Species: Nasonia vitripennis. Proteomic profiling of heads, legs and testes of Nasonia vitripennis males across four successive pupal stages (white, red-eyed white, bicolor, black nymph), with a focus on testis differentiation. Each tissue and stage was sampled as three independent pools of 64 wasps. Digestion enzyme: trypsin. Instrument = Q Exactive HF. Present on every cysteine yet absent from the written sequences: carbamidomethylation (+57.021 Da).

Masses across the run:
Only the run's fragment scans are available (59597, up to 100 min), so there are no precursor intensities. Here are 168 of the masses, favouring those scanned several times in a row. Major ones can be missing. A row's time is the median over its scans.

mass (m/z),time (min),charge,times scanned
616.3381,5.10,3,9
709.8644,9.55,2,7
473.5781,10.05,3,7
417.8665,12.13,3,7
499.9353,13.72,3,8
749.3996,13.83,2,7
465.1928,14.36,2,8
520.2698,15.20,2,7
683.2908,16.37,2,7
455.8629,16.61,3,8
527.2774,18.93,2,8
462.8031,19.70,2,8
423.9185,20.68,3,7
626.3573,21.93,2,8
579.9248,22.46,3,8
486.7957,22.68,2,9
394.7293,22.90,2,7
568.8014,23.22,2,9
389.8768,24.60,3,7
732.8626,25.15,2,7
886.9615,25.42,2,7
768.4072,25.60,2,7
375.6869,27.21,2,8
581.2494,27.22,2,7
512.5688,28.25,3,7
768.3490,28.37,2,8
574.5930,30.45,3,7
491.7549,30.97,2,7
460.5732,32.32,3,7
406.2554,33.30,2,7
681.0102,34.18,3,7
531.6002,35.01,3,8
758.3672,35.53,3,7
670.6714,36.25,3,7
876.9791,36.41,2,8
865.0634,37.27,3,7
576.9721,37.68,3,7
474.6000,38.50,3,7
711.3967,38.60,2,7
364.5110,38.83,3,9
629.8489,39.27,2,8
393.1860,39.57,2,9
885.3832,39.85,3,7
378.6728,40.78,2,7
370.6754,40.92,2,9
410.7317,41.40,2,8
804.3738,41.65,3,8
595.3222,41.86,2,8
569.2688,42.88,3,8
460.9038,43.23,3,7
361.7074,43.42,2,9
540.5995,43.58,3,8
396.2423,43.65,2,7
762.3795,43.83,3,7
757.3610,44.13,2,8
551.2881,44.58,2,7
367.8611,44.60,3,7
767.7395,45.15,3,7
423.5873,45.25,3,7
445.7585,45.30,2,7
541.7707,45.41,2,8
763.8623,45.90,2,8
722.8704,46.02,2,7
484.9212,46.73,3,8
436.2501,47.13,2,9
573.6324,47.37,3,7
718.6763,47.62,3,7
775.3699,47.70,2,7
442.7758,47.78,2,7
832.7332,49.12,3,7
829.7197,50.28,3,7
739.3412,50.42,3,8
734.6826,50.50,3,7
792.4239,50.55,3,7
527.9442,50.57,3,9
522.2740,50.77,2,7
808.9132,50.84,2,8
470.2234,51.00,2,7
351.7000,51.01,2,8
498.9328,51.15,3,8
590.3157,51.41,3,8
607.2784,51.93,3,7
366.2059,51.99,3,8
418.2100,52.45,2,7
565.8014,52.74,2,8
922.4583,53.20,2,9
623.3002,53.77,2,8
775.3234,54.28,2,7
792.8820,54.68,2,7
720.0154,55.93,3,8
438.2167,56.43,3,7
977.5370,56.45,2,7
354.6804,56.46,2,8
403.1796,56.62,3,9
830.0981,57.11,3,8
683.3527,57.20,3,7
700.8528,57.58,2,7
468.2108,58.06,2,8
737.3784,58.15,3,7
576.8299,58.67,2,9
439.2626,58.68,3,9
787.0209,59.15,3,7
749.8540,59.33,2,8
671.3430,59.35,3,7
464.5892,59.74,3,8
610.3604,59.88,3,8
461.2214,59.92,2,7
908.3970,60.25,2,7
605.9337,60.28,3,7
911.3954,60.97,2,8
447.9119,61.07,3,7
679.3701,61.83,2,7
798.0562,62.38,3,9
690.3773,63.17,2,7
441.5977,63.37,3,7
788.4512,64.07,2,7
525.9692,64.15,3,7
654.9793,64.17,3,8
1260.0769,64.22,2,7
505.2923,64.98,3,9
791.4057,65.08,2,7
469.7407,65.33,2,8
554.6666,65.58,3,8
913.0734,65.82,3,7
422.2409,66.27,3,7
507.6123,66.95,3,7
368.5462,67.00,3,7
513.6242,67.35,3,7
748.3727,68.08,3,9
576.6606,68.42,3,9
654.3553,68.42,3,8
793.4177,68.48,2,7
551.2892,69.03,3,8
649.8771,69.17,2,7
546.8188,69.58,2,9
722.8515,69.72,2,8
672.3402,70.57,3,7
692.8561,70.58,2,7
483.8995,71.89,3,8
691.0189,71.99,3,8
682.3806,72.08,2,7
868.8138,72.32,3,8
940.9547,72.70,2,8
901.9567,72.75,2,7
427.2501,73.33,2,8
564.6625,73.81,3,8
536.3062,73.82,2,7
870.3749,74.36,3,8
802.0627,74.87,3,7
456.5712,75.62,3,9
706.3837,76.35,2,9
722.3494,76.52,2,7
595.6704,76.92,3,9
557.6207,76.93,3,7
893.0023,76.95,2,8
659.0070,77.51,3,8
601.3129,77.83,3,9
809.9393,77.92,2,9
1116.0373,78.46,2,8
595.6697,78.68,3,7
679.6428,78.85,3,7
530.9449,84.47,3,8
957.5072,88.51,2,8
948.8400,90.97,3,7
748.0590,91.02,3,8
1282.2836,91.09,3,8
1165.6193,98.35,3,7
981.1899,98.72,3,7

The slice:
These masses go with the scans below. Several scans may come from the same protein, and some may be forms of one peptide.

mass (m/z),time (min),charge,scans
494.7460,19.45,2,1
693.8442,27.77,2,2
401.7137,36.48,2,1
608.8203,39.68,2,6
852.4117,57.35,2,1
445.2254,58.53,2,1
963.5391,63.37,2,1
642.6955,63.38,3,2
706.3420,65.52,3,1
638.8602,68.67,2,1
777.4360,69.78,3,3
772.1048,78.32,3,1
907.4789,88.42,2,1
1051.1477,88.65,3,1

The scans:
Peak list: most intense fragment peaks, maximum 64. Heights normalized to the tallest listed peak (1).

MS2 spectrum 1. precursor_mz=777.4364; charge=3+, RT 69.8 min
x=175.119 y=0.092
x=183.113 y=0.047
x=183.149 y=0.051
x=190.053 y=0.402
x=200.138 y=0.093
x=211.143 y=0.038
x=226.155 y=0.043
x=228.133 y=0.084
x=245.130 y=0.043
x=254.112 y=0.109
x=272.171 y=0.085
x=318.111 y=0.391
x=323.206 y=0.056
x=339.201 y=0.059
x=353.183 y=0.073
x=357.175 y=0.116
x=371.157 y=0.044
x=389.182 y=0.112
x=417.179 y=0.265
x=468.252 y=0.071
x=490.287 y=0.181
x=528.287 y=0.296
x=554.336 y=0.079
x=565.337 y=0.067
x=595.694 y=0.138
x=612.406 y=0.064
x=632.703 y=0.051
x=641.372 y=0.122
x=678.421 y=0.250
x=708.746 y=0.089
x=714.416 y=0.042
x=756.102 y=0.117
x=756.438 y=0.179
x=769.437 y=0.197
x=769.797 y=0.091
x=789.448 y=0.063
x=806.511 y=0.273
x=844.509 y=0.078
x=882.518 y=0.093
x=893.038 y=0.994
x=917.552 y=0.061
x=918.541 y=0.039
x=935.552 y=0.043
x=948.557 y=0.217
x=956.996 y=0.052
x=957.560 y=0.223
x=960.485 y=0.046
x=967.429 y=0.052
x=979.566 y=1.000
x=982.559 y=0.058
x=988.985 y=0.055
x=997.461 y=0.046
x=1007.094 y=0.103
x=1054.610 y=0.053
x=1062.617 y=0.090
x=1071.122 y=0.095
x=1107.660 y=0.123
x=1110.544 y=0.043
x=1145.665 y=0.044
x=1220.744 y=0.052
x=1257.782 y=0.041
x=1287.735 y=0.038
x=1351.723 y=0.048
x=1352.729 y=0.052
Interpreted peaks: y(1) +R at 175.119 | y(4) +PQQ at 528.287 | y(5) +L at 641.372 | y(7) +LQ at 882.518 | y(8) +P at 979.566 | y(8)²⁺ at 490.287 | y(9) +K at 1107.660 | y(9)²⁺ at 554.336 | y(10) +L at 1220.744 | y(14)²⁺ at 844.509 | y(15)²⁺ +P at 893.038 | y(16)²⁺ +E at 957.560 | y(17)²⁺ +V at 1007.094 | y(18)²⁺ +Q at 1071.122 | y(18)³⁺ at 714.416 | b(1) +(ac)-M(ox) at 190.053 | b(2) +Q at 318.111 | b(3) +V at 417.179 | b(8) at 997.461 | b(9) +L at 1110.544 | b(11) +LK at 1351.723 | y(16)-H2O²⁺ at 948.557 | y(18)-NH3²⁺ at 1062.617 | b(2)-CH4SO at 254.112 | b(3)-CH4SO at 353.183 | b(11)-CH4SO at 1287.735 | a(3) at 389.182 | precursor-CH4SO³⁺ at 756.102 | int(PL-CO) at 183.149 | int(QV-CO) at 200.138 | int(PL) at 211.143 | int(PK) at 226.155 | int(QV) at 228.133 | int(PPK) at 323.206 | int(PLQ) at 339.201 | int(QVE) at 357.175 | int(PPKEL) at 565.337 | int(PPKELL) at 678.421 | precursor-CH4SO³⁺ M+1 at 756.438 | b(11) M+1 at 1352.729
Possible identities:
#1 (ac)-M(ox)QVEPPKELLKPLQLPQQR	high
From: Alanine--glyoxylate aminotransferase (103316660, A0A7M7M6E8)

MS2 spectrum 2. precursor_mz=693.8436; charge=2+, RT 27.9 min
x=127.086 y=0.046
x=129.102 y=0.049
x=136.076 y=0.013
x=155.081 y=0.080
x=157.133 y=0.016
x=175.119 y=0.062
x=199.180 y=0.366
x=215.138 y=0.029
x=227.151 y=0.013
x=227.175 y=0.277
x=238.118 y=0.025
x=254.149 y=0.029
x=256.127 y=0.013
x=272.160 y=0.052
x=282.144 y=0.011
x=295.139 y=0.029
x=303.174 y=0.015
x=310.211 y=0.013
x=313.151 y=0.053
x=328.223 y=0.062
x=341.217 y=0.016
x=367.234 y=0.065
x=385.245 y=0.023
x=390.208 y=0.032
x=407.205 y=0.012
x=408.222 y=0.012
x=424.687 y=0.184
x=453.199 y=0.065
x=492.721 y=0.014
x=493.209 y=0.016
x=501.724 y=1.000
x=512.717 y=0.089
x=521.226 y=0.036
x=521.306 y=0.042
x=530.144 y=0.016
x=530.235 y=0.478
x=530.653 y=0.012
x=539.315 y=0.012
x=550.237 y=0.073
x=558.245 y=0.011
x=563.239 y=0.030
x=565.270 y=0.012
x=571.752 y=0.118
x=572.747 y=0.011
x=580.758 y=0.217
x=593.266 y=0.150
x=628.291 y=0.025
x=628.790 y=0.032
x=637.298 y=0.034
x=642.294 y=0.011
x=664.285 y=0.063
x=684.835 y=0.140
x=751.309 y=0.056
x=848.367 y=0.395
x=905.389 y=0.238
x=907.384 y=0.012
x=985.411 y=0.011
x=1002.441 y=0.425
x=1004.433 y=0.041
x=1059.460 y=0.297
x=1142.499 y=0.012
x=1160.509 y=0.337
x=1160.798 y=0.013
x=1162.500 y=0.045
Interpreted peaks: y(1) +R at 175.119 | y(2) +Q at 303.174 | y(3) +S at 390.208 | y(4) +C at 550.237 | y(5) +N at 664.285 | y(6) +S at 751.309 | y(7) +P at 848.367 | y(7)²⁺ at 424.687 | y(8) +G at 905.389 | y(8)²⁺ at 453.199 | y(9) +P at 1002.441 | y(9)²⁺ at 501.724 | y(10) +G at 1059.460 | y(10)²⁺ at 530.235 | y(11) +T at 1160.509 | y(11)²⁺ at 580.758 | y(12)²⁺ +L at 637.298 | b(2) +LL at 227.175 | b(3) +T at 328.223 | b(4) +G at 385.245 | b(6) +PG at 539.315 | y(9)-NH3 at 985.411 | y(9)-H2O²⁺ at 492.721 | y(9)-NH3²⁺ at 493.209 | y(10)-H2O²⁺ at 521.226 | y(11)-H2O at 1142.499 | y(11)-H2O²⁺ at 571.752 | y(12)-H2O²⁺ at 628.291 | y(12)-NH3²⁺ at 628.790 | b(3)-H2O at 310.211 | b(4)-H2O at 367.234 | b(6)-H2O at 521.306 | a(2) at 199.180 | precursor-H2O²⁺ at 684.835 | int(GP-CO) at 127.086 | int(GP) at 155.081 | int(LT) at 215.138 | int(TGP-H2O) at 238.118 | int(LTG-H2O) at 254.149 | int(TGP) at 256.127 | int(LTG) at 272.160 | int(TGPG) at 313.151
Possible identities:
#1 LLTGPGPSNCSQR	fairly high
#2 ILTGPGPSNCSQR	very low
From: Alanine--glyoxylate aminotransferase (103316660, A0A7M7M6E8)

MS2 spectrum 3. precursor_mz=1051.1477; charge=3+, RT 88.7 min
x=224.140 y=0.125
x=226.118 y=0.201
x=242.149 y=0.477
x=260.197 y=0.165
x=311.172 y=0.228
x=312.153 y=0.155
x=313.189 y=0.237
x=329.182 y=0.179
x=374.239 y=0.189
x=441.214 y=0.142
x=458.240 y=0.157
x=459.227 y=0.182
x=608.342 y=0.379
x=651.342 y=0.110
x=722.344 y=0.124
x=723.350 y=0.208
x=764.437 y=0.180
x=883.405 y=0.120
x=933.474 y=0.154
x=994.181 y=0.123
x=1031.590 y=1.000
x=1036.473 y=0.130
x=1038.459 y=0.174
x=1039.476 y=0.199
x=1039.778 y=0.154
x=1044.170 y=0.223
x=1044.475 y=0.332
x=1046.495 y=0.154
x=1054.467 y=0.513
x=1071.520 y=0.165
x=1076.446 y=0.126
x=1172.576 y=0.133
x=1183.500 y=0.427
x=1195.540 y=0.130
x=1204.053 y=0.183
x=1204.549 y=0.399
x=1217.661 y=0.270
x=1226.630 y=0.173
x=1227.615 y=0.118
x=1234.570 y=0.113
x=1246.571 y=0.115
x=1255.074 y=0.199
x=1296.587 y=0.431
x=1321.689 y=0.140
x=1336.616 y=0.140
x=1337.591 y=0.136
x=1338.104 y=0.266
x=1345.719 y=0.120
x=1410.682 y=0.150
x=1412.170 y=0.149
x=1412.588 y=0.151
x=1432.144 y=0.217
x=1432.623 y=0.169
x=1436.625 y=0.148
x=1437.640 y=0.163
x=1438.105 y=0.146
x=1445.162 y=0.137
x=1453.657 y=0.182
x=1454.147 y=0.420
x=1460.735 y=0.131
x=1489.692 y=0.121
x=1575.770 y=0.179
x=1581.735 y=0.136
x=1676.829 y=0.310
Interpreted peaks: -
Possible identities: none found

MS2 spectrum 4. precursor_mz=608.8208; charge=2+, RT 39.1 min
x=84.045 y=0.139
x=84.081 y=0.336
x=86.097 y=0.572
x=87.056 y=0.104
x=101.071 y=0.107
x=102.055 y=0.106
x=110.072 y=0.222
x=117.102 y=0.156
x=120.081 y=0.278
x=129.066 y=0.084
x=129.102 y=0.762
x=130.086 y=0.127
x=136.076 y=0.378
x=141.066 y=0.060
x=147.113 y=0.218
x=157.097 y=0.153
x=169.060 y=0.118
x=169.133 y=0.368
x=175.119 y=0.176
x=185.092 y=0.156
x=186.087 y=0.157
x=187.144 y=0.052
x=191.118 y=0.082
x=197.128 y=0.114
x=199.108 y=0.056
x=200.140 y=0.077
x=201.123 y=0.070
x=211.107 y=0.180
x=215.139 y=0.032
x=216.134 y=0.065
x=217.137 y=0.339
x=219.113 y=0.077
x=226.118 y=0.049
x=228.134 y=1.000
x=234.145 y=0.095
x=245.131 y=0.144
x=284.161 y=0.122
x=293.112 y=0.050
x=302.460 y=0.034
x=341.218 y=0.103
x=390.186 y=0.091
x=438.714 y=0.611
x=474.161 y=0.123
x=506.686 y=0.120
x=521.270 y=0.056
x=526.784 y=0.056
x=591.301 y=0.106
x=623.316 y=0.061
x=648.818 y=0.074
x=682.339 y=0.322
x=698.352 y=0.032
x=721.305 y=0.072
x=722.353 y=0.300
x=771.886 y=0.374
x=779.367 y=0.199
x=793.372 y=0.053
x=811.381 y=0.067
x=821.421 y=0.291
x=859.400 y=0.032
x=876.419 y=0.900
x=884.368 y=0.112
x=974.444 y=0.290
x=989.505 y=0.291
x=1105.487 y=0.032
Interpreted peaks: y(1) +R at 175.119 | y(4) +MER at 591.301 | y(5) +M at 722.353 | y(6) +G at 779.367 | y(6)²⁺ at 390.186 | y(7) +P at 876.419 | y(7)²⁺ at 438.714 | y(8) +L at 989.505 | b(2) +QV at 228.134 | b(3) +L at 341.218 | y(7)-NH3 at 859.400 | b(2)-NH3 at 211.107 | a(1) at 101.071 | a(2) at 200.140 | E-H2O immonium at 84.045 | L/I immonium at 86.097 | E immonium at 102.055
Possible identities:
#1 QVLPGMMERR	fairly high
#2 VQLPPQDYTR	very low
From: Ketoreductase domain-containing protein (100121752, A0A7M7H4V9)
Looks chimeric with: IMYEPTYSSK (2+, m/z 609.79): y(1) at 147.113 | y(2) at 234.145 | b(2) at 245.131 | y(6) at 682.339 | y(7) at 811.381 | y(8) at 974.444 | y(9) at 1105.487

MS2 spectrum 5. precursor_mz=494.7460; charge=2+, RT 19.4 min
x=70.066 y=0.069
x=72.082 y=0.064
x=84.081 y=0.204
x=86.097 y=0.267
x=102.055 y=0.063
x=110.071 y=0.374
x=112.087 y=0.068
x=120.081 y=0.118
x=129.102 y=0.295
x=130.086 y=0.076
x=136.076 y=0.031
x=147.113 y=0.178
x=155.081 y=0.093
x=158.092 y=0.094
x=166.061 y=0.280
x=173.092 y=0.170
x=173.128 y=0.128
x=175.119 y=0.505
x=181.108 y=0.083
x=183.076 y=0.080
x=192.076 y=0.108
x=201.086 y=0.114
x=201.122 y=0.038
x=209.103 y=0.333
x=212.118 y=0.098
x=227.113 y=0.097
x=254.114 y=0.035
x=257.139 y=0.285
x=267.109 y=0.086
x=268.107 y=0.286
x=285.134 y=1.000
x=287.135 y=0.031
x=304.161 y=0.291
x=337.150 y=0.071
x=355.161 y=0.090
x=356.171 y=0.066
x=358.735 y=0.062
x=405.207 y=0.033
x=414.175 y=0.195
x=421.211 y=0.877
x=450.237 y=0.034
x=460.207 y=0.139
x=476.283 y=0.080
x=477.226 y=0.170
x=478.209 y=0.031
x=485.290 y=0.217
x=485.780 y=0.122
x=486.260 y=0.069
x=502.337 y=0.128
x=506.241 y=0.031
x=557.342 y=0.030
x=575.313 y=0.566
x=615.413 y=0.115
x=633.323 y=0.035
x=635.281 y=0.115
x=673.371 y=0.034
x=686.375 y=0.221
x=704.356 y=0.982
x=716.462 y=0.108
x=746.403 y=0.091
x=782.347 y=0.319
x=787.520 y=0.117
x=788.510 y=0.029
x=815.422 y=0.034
Interpreted peaks: y(1) +R at 175.119 | y(2) +E at 304.161 | y(3) +T at 405.207 | y(5) +GL at 575.313 | y(6) +E at 704.356 | y(7)²⁺ +H at 421.211 | b(2) +FH at 285.134 | b(3) +E at 414.175 | y(1)-NH3 at 158.092 | y(2)-NH3 at 287.135 | a(2) at 257.139 | int(HE) at 267.109 | L/I immonium at 86.097 | E immonium at 102.055 | H immonium at 110.071 | R-NH3 immonium at 112.087 | F immonium at 120.081
Possible identities:
#1 FHEGLTER	high
From: Alanine--glyoxylate aminotransferase (103316660, A0A7M7M6E8)
Looks chimeric with: AHFEEAMR (2+, m/z 495.73): b(2) at 209.103 | b(3) at 356.171 | y(4) at 506.241 | y(5) at 635.281 | y(6) at 782.347

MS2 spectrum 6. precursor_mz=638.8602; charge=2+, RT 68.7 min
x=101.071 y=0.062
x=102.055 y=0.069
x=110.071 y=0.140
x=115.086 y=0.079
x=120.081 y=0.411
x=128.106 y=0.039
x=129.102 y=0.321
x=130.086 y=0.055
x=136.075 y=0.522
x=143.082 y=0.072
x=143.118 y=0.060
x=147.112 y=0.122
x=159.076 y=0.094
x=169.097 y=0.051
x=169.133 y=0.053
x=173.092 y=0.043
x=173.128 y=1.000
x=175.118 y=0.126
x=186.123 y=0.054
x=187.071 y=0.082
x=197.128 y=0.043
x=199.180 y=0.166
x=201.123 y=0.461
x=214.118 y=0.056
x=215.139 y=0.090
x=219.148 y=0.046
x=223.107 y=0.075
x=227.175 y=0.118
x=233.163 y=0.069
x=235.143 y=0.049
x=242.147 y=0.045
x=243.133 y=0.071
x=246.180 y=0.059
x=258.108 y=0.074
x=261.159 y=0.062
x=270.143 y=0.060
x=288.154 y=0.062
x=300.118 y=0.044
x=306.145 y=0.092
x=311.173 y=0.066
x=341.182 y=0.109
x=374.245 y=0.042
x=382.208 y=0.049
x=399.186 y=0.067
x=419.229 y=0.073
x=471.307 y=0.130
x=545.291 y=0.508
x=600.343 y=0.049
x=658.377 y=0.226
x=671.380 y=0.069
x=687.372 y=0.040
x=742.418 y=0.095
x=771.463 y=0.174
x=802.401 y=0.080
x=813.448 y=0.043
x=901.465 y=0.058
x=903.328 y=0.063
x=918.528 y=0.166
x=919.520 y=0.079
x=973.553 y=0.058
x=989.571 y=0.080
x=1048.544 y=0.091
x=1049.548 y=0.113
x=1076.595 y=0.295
Interpreted peaks: y(1) +K at 147.112 | y(2) +V at 246.180 | y(5) +PSD at 545.291 | y(6) +L at 658.377 | y(7) +I at 771.463 | y(8) +F at 918.528 | y(9) +A at 989.571 | y(10) +S at 1076.595 | b(2) +TV at 201.123 | b(3) +S at 288.154 | y(1)-H2O at 129.102 | y(1)-NH3 at 130.086 | b(3)-H2O at 270.143 | b(4)-H2O at 341.182 | a(2) at 173.128 | int(SA) at 159.076 | int(IL-CO) at 199.180 | int(IL) at 227.175 | int(FI-CO) at 233.163 | int(FI) at 261.159 | int(PSD) at 300.118 | int(SAF) at 306.145 | int(FIL) at 374.245 | int(PSDV) at 399.186 | int(SAFI) at 419.229 | F immonium at 120.081
Possible identities:
#1 TVSAFILPSDVK	high
From: Alanine--glyoxylate aminotransferase (103316660, A0A7M7M6E8)

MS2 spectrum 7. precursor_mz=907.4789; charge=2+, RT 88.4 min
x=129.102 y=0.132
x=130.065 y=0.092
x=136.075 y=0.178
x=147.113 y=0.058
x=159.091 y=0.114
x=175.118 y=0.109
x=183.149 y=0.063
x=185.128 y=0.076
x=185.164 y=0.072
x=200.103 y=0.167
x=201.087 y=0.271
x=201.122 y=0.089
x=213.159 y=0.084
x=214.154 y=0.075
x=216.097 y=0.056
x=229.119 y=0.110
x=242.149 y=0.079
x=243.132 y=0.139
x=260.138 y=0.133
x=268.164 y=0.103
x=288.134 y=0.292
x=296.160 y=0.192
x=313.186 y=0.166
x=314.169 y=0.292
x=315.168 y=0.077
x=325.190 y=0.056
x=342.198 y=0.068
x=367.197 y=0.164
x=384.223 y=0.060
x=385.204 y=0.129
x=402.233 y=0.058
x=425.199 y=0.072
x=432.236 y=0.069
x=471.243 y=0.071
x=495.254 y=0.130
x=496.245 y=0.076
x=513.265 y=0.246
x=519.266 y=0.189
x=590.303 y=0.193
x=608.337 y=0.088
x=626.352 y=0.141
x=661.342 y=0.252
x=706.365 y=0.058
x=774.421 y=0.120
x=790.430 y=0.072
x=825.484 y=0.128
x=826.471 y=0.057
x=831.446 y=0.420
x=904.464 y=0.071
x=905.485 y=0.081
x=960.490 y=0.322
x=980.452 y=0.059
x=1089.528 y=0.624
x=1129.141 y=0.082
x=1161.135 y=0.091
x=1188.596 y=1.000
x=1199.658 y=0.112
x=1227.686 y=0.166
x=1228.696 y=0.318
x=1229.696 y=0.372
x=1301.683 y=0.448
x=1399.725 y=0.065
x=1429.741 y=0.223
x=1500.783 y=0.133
Interpreted peaks: y(1) +R at 175.118 | y(3) +WA at 432.236 | y(4) +S at 519.266 | y(5) +A at 590.303 | y(6) +A at 661.342 | y(7) +L at 774.421 | y(8) +G at 831.446 | y(9) +E at 960.490 | y(10) +E at 1089.528 | y(11) +V at 1188.596 | y(12) +I at 1301.683 | y(13) +Q at 1429.741 | y(14) +A at 1500.783 | b(2) +EA at 201.087 | b(3) +L at 314.169 | b(4) +A at 385.204 | b(5) +Q at 513.265 | b(6) +I at 626.352 | y(13)-H2O²⁺ at 706.365 | b(3)-H2O at 296.160 | b(4)-H2O at 367.197 | b(5)-H2O at 495.254 | b(5)-NH3 at 496.245 | b(6)-H2O at 608.337 | int(AL) at 185.128 | int(IV-CO) at 185.164 | int(AQ) at 200.103 | int(VE-CO) at 201.122 | int(IV) at 213.159 | int(QI-CO) at 214.154 | int(VE) at 229.119 | int(QI) at 242.149 | int(LAQ) at 313.186 | int(ALAQ) at 384.223 | int(IVEE) at 471.243 | W immonium at 159.091
Possible identities:
#1 EALAQIVEEGLAASWAR	high
From: Alanine--glyoxylate aminotransferase (103316660, A0A7M7M6E8)

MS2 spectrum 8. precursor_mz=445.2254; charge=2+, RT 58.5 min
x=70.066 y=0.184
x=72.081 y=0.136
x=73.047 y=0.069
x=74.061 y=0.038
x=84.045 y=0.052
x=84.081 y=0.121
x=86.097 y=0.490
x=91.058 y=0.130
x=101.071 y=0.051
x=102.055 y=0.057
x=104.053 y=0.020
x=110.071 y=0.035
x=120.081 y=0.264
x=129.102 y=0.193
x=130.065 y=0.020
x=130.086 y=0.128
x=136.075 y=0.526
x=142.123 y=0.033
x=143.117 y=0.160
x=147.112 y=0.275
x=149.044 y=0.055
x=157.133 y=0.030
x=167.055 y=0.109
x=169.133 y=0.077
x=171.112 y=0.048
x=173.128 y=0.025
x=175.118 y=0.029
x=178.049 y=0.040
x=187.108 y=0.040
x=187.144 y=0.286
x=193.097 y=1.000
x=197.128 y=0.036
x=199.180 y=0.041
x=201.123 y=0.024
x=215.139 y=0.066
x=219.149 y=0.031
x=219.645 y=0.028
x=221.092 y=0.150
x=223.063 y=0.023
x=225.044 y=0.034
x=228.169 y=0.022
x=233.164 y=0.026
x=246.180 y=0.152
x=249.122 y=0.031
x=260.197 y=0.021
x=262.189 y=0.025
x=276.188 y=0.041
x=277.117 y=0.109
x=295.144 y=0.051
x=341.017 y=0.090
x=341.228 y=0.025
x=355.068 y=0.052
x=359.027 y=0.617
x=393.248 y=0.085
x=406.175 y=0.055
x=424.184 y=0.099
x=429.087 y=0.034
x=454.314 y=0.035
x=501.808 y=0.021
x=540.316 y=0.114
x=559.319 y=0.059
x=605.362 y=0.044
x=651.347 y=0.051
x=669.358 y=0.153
Interpreted peaks: y(1) +K at 147.112 | y(2) +V at 246.180 | y(3) +F at 393.248 | y(4) +F at 540.316 | y(5) +E at 669.358 | b(2) +GY at 221.092 | y(1)-H2O at 129.102 | y(1)-NH3 at 130.086 | y(2)-H2O at 228.169 | y(5)-H2O at 651.347 | a(2) at 193.097 | int(EF-CO) at 249.122 | int(EF) at 277.117 | int(FF) at 295.144 | int(EFF-H2O) at 406.175 | int(EFF) at 424.184 | V immonium at 72.081 | E-H2O immonium at 84.045 | K-NH3 immonium at 84.081 | E immonium at 102.055 | F immonium at 120.081 | Y immonium at 136.075
Possible identities:
#1 GYEFFVK	high
From: Alanine--glyoxylate aminotransferase (103316660, A0A7M7M6E8)

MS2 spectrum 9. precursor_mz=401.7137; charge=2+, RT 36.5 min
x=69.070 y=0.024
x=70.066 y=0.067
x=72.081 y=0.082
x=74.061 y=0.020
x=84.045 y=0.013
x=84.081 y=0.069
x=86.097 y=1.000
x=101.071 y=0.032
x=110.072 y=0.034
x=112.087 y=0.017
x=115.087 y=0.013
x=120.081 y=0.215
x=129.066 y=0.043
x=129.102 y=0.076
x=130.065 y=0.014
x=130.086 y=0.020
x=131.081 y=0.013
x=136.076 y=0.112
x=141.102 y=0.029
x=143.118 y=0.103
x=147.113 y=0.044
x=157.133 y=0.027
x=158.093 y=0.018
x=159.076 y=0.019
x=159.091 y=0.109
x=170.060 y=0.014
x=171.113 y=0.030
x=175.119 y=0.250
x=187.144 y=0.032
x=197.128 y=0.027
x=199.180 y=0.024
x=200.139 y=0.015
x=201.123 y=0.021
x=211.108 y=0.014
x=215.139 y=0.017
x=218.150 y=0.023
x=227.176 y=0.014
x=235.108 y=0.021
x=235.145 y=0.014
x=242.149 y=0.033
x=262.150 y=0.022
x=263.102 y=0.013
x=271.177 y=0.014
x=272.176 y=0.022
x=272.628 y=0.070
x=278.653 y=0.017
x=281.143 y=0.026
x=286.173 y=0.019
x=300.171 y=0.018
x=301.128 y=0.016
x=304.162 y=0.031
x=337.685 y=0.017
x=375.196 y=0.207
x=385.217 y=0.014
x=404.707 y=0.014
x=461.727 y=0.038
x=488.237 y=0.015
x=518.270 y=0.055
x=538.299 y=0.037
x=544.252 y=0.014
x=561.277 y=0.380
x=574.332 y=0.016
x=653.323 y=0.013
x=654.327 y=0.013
Interpreted peaks: y(1) +R at 175.119 | y(2) +E at 304.162 | y(3) +A at 375.196 | y(4) +W at 561.277 | y(4)²⁺ at 281.143 | y(5)²⁺ +I at 337.685 | b(2) +AG at 129.066 | b(3) +I at 242.149 | y(1)-NH3 at 158.093 | y(4)-NH3 at 544.252 | y(4)-NH3²⁺ at 272.628 | a(2) at 101.071 | int(GI-CO) at 143.118 | int(GI) at 171.113 | int(IW-CO) at 272.176 | int(IW) at 300.171 | E-H2O immonium at 84.045 | L/I immonium at 86.097 | R-NH3 immonium at 112.087 | W immonium at 159.091
Possible identities:
#1 AGIWAER	high
From: Alanine--glyoxylate aminotransferase (103316660, A0A7M7M6E8)

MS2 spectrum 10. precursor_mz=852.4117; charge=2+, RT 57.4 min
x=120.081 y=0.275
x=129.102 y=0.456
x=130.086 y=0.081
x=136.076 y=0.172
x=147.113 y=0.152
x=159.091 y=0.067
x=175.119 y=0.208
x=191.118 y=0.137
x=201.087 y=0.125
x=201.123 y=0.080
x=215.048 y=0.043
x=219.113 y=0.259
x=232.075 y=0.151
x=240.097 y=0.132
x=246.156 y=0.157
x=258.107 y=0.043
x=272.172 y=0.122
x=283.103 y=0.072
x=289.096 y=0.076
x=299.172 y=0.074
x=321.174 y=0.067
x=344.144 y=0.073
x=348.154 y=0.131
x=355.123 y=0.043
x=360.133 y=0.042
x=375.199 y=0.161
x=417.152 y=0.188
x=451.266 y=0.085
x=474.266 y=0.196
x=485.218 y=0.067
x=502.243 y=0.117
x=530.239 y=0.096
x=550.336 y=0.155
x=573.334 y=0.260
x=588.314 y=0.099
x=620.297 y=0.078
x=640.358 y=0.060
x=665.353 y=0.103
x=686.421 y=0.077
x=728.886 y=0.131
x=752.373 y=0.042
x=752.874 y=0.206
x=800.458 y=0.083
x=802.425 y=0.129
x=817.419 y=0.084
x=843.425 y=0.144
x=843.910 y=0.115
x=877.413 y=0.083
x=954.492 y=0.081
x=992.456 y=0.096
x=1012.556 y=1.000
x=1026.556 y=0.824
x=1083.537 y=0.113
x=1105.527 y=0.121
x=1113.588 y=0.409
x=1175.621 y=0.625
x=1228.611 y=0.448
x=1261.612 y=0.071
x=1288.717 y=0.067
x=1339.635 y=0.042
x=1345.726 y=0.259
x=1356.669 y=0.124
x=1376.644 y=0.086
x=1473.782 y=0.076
Interpreted peaks: y(1) +R at 175.119 | y(2) +A at 246.156 | y(3) +E at 375.199 | y(4) +V at 474.266 | y(5) +V at 573.334 | y(6) +I at 686.421 | y(7) +N at 800.458 | y(9) +PE at 1026.556 | y(10) +S at 1113.588 | y(11) +D at 1228.611 | y(12) +Q at 1356.669 | b(2) +FA at 219.113 | b(3) +E at 348.154 | y(12)-NH3 at 1339.635 | a(2) at 191.118 | F immonium at 120.081
Possible identities:
#1 FAEQDSPENIVVEAR	high
From: Protein son of sevenless (A0A7M7QAE8)
Looks chimeric with: ACQGIYPLHDVYIR (2+, m/z 852.93): b(2) at 232.075 | b(3) at 360.133 | b(4) at 417.152 | y(3) at 451.266 | b(5) at 530.239 | y(4) at 550.336 | y(6) at 802.425 | y(8) at 1012.556 | y(9) at 1175.621 | y(11) at 1345.726 | y(12) at 1473.782

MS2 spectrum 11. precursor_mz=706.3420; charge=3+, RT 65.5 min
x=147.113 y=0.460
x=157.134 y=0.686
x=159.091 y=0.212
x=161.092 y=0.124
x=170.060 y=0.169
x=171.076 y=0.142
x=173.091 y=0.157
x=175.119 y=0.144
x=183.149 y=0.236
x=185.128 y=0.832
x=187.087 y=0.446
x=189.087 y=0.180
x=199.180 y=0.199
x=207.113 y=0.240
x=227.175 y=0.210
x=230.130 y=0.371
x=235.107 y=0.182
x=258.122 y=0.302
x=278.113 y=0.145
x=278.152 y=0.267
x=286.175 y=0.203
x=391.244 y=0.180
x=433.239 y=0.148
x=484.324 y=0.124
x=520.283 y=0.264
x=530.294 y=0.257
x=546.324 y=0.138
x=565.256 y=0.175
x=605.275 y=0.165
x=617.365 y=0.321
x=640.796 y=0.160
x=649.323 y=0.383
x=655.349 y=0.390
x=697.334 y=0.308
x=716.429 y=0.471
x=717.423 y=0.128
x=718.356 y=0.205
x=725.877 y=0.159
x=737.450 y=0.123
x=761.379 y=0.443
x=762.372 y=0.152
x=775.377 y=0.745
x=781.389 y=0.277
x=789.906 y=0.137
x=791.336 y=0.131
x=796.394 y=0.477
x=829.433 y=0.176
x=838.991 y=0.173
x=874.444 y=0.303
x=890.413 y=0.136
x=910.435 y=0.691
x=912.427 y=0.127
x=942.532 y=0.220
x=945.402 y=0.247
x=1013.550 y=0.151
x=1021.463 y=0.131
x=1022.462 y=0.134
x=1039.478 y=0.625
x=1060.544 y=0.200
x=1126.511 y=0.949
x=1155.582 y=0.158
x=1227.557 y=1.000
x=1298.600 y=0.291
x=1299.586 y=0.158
Interpreted peaks: y(1) +K at 147.113 | y(6) at 530.294 | y(8) +GM at 718.356 | y(9) +G at 775.377 | y(10) +V at 874.444 | b(2) +YA at 235.107 | b(17)-H2O²⁺ at 912.427 | a(2) at 207.113
Possible identities:
#1 YAMDKYN(deam)LEIVGGMGPTAGK with an M+1 precursor	medium
From: Alanine--glyoxylate aminotransferase (103316660, A0A7M7M6E8), if the peptide is right

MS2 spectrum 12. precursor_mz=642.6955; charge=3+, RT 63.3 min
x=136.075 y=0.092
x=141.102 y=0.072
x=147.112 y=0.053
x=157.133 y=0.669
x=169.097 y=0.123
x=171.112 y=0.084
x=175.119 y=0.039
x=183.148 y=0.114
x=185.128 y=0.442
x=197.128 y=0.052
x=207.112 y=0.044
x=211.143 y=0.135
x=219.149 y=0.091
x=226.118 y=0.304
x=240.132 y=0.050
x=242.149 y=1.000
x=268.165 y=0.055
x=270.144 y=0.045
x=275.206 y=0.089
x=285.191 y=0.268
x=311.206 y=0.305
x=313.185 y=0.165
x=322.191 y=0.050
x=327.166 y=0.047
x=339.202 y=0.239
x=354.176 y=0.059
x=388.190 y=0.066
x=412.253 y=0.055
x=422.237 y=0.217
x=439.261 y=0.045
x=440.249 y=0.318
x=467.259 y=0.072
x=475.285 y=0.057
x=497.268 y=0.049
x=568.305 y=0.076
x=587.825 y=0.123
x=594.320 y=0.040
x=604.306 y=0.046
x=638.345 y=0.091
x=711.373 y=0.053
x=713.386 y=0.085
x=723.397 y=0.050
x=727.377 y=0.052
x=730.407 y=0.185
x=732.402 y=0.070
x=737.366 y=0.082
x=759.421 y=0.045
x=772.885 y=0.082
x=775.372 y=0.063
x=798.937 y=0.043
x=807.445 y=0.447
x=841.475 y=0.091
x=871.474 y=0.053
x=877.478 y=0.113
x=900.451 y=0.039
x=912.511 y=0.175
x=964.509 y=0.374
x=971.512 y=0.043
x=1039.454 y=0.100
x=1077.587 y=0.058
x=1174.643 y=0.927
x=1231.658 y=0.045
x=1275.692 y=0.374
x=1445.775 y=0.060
Interpreted peaks: y(1) +K at 147.112 | y(2) +K at 275.206 | y(4) +AE at 475.285 | y(6)²⁺ +PA at 322.191 | y(7) +S at 730.407 | y(8) +F at 877.478 | y(9) +S at 964.509 | y(10) +I at 1077.587 | y(11) +P at 1174.643 | y(11)²⁺ at 587.825 | y(12) +T at 1275.692 | y(12)²⁺ at 638.345 | y(14)²⁺ +GI at 723.397 | y(16)²⁺ +PA at 807.445 | y(18)²⁺ +GA at 871.474 | b(2) +AL at 185.128 | b(3) +G at 242.149 | b(4) +A at 313.185 | y(7)-NH3 at 713.386 | y(16)-NH3²⁺ at 798.937 | a(2) at 157.133 | a(4) at 285.191 | int(AP-CO) at 141.102 | int(AP) at 169.097 | int(LG) at 171.112 | int(PI-CO) at 183.148 | int(PI) at 211.143 | int(GAP) at 226.118 | int(APA) at 240.132 | int(SPAA) at 327.166 | int(LGAP) at 339.202 | int(PAGIT) at 440.249 | int(PAAEK) at 497.268
Possible identities:
#1 ALGAPAGITPISFSPAAEKK	high
From: Alanine--glyoxylate aminotransferase (103316660, A0A7M7M6E8)

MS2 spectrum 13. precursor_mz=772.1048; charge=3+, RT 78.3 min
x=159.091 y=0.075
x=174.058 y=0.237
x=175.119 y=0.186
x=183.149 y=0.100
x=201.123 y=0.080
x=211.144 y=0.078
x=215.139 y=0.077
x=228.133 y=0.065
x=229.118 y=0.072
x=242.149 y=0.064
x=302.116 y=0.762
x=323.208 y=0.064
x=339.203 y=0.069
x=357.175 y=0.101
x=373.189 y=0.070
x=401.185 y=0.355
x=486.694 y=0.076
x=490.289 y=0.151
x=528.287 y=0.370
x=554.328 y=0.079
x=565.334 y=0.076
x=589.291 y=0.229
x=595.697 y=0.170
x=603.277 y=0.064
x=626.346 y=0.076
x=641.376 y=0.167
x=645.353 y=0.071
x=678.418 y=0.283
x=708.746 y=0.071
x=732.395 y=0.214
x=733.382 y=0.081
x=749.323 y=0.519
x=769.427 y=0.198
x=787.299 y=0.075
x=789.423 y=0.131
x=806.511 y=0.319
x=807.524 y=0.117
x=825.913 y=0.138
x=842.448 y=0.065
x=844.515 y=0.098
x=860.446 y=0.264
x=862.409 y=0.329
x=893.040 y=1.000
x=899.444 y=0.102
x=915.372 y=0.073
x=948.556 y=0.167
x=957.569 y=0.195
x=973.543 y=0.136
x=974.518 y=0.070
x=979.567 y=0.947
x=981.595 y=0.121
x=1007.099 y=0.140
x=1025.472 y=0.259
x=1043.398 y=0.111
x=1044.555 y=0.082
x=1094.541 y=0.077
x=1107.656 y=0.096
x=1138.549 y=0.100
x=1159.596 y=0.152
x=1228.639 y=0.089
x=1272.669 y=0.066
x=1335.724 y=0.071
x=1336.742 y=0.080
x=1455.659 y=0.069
Against scan 1, the neutral mass is about 15.99 Da lighter. Shared peaks include scan 1's y(8), y(8)²⁺, y(9), y(9)²⁺, y(14)²⁺, y(15)²⁺, y(16)²⁺ and y(17)²⁺. Shifted by that mass: scan 1's b(1) to 174.058, b(2) to 302.116, b(3) to 401.185, b(9) to 1094.541, b(11) to 1335.724.
Interpreted peaks: y(1) +R at 175.119 | y(4) +PQQ at 528.287 | y(5) +L at 641.376 | y(6) +Q at 769.427 | y(8) +PL at 979.567 | y(8)²⁺ at 490.289 | y(9) +K at 1107.656 | y(9)²⁺ at 554.328 | y(14)²⁺ at 844.515 | y(15)²⁺ +P at 893.040 | y(16)²⁺ +E at 957.569 | y(17)²⁺ +V at 1007.099 | b(1) +(ac)-M at 174.058 | b(2) +Q at 302.116 | b(3) +V at 401.185 | b(9) at 1094.541 | b(11) +LK at 1335.724 | y(16)-H2O²⁺ at 948.556 | a(3) at 373.189 | int(PL-CO) at 183.149 | int(VE-CO) at 201.123 | int(PL) at 211.144 | int(QV) at 228.133 | int(VE) at 229.118 | int(LQ) at 242.149 | int(PPK) at 323.208 | int(PLQ) at 339.203 | int(QVE) at 357.175 | int(PPKEL) at 565.334 | int(PPKELL) at 678.418
Possible identities:
#1 (ac)-MQVEPPKELLKPLQLPQQR	high
From: Alanine--glyoxylate aminotransferase (103316660, A0A7M7M6E8)
Looks chimeric with: SDGM(ox)LFPDKATLYICGIEDR (3+, m/z 773.03): y(5) at 589.291 | y(6) at 749.323 | y(7) at 862.409 | y(8) at 1025.472 | y(9) at 1138.549

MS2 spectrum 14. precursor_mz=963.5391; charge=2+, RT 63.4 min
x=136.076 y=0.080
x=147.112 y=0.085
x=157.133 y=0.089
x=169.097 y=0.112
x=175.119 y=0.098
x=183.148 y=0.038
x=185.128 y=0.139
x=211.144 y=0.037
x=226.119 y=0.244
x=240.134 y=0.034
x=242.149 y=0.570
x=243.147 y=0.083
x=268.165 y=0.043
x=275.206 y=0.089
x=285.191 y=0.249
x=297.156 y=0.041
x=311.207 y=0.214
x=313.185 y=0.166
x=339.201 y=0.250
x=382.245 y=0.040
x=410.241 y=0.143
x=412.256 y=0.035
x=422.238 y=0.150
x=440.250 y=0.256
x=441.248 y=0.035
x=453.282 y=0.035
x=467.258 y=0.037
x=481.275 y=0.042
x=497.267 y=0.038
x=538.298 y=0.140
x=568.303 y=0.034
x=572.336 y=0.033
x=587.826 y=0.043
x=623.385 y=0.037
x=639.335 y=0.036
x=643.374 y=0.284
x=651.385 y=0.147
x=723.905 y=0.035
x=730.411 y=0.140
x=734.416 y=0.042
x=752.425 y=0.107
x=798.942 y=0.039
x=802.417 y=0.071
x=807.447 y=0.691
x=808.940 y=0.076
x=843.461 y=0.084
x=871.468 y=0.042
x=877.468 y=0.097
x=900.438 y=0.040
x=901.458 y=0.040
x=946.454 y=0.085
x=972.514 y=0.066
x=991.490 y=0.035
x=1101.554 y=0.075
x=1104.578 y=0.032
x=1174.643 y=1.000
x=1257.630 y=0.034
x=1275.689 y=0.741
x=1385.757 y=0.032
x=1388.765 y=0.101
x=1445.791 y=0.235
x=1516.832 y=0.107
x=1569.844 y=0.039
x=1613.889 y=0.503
Same neutral mass as scan 12, in a different charge state and at about the same time. Shared peaks include that scan's y(2), y(7), y(8), y(11), y(11)²⁺, y(12), y(16)²⁺ and y(18)²⁺.
Interpreted peaks: y(1) +K at 147.112 | y(2) +K at 275.206 | y(6) at 643.374 | y(7) +S at 730.411 | y(8) +F at 877.468 | y(11) +PIS at 1174.643 | y(11)²⁺ at 587.826 | y(12) +T at 1275.689 | y(13) +I at 1388.765 | y(14) +G at 1445.791 | y(15) +A at 1516.832 | y(16) +P at 1613.889 | y(16)²⁺ at 807.447 | y(18)²⁺ +GA at 871.468 | b(2) +AL at 185.128 | b(3) +G at 242.149 | b(4) +A at 313.185 | b(5) +P at 410.241 | b(6) +A at 481.275 | b(7) +G at 538.298 | b(8) +I at 651.385 | b(9) +T at 752.425 | y(16)-NH3²⁺ at 798.942 | b(9)-H2O at 734.416 | a(2) at 157.133 | a(4) at 285.191 | a(5) at 382.245 | a(6) at 453.282 | a(8) at 623.385 | int(AP) at 169.097 | int(PI-CO) at 183.148 | int(PI) at 211.144 | int(GAP) at 226.119 | int(APA) at 240.134 | int(GAPA) at 297.156 | int(LGAP) at 339.201 | int(PAGIT) at 440.250 | int(PAAEK) at 497.267
Possible identities:
#1 ALGAPAGITPISFSPAAEKK	high
From: Alanine--glyoxylate aminotransferase (103316660, A0A7M7M6E8)

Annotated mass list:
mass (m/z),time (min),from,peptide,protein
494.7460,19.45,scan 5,FHEGLTER,Alanine--glyoxylate aminotransferase (A0A7M7M6E8)
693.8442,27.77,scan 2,LLTGPGPSNCSQR,Alanine--glyoxylate aminotransferase (A0A7M7M6E8)
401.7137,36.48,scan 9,AGIWAER,Alanine--glyoxylate aminotransferase (A0A7M7M6E8)
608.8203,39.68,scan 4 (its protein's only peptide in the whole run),QVLPGMMERR,Ketoreductase domain-containing protein (A0A7M7H4V9) (rests on one peptide)
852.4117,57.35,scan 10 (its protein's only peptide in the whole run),FAEQDSPENIVVEAR,Protein son of sevenless (A0A7M7QAE8) (rests on one peptide)
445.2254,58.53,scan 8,GYEFFVK,Alanine--glyoxylate aminotransferase (A0A7M7M6E8)
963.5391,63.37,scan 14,ALGAPAGITPISFSPAAEKK,Alanine--glyoxylate aminotransferase (A0A7M7M6E8)
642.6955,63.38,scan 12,ALGAPAGITPISFSPAAEKK,Alanine--glyoxylate aminotransferase (A0A7M7M6E8)
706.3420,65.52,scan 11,YAMDKYN(deam)LEIVGGMGPTAGK with an M+1 precursor (uncertain),"Alanine--glyoxylate aminotransferase (A0A7M7M6E8), if the peptide is right"
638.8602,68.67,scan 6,TVSAFILPSDVK,Alanine--glyoxylate aminotransferase (A0A7M7M6E8)
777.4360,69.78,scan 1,(ac)-M(ox)QVEPPKELLKPLQLPQQR,Alanine--glyoxylate aminotransferase (A0A7M7M6E8)
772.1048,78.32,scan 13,(ac)-MQVEPPKELLKPLQLPQQR,Alanine--glyoxylate aminotransferase (A0A7M7M6E8)
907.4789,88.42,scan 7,EALAQIVEEGLAASWAR,Alanine--glyoxylate aminotransferase (A0A7M7M6E8)
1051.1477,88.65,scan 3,no label,-

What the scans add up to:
- Scans 1, 2, 5, 6, 7, 8, 9, 12, 13 and 14: 8 peptides of Alanine--glyoxylate aminotransferase (103316660, A0A7M7M6E8). These scans cover residues 1-32, 101-107, 206-225, 275-291, 299-313 and 321-332 of its 400 residues. Scan 11 may belong here too.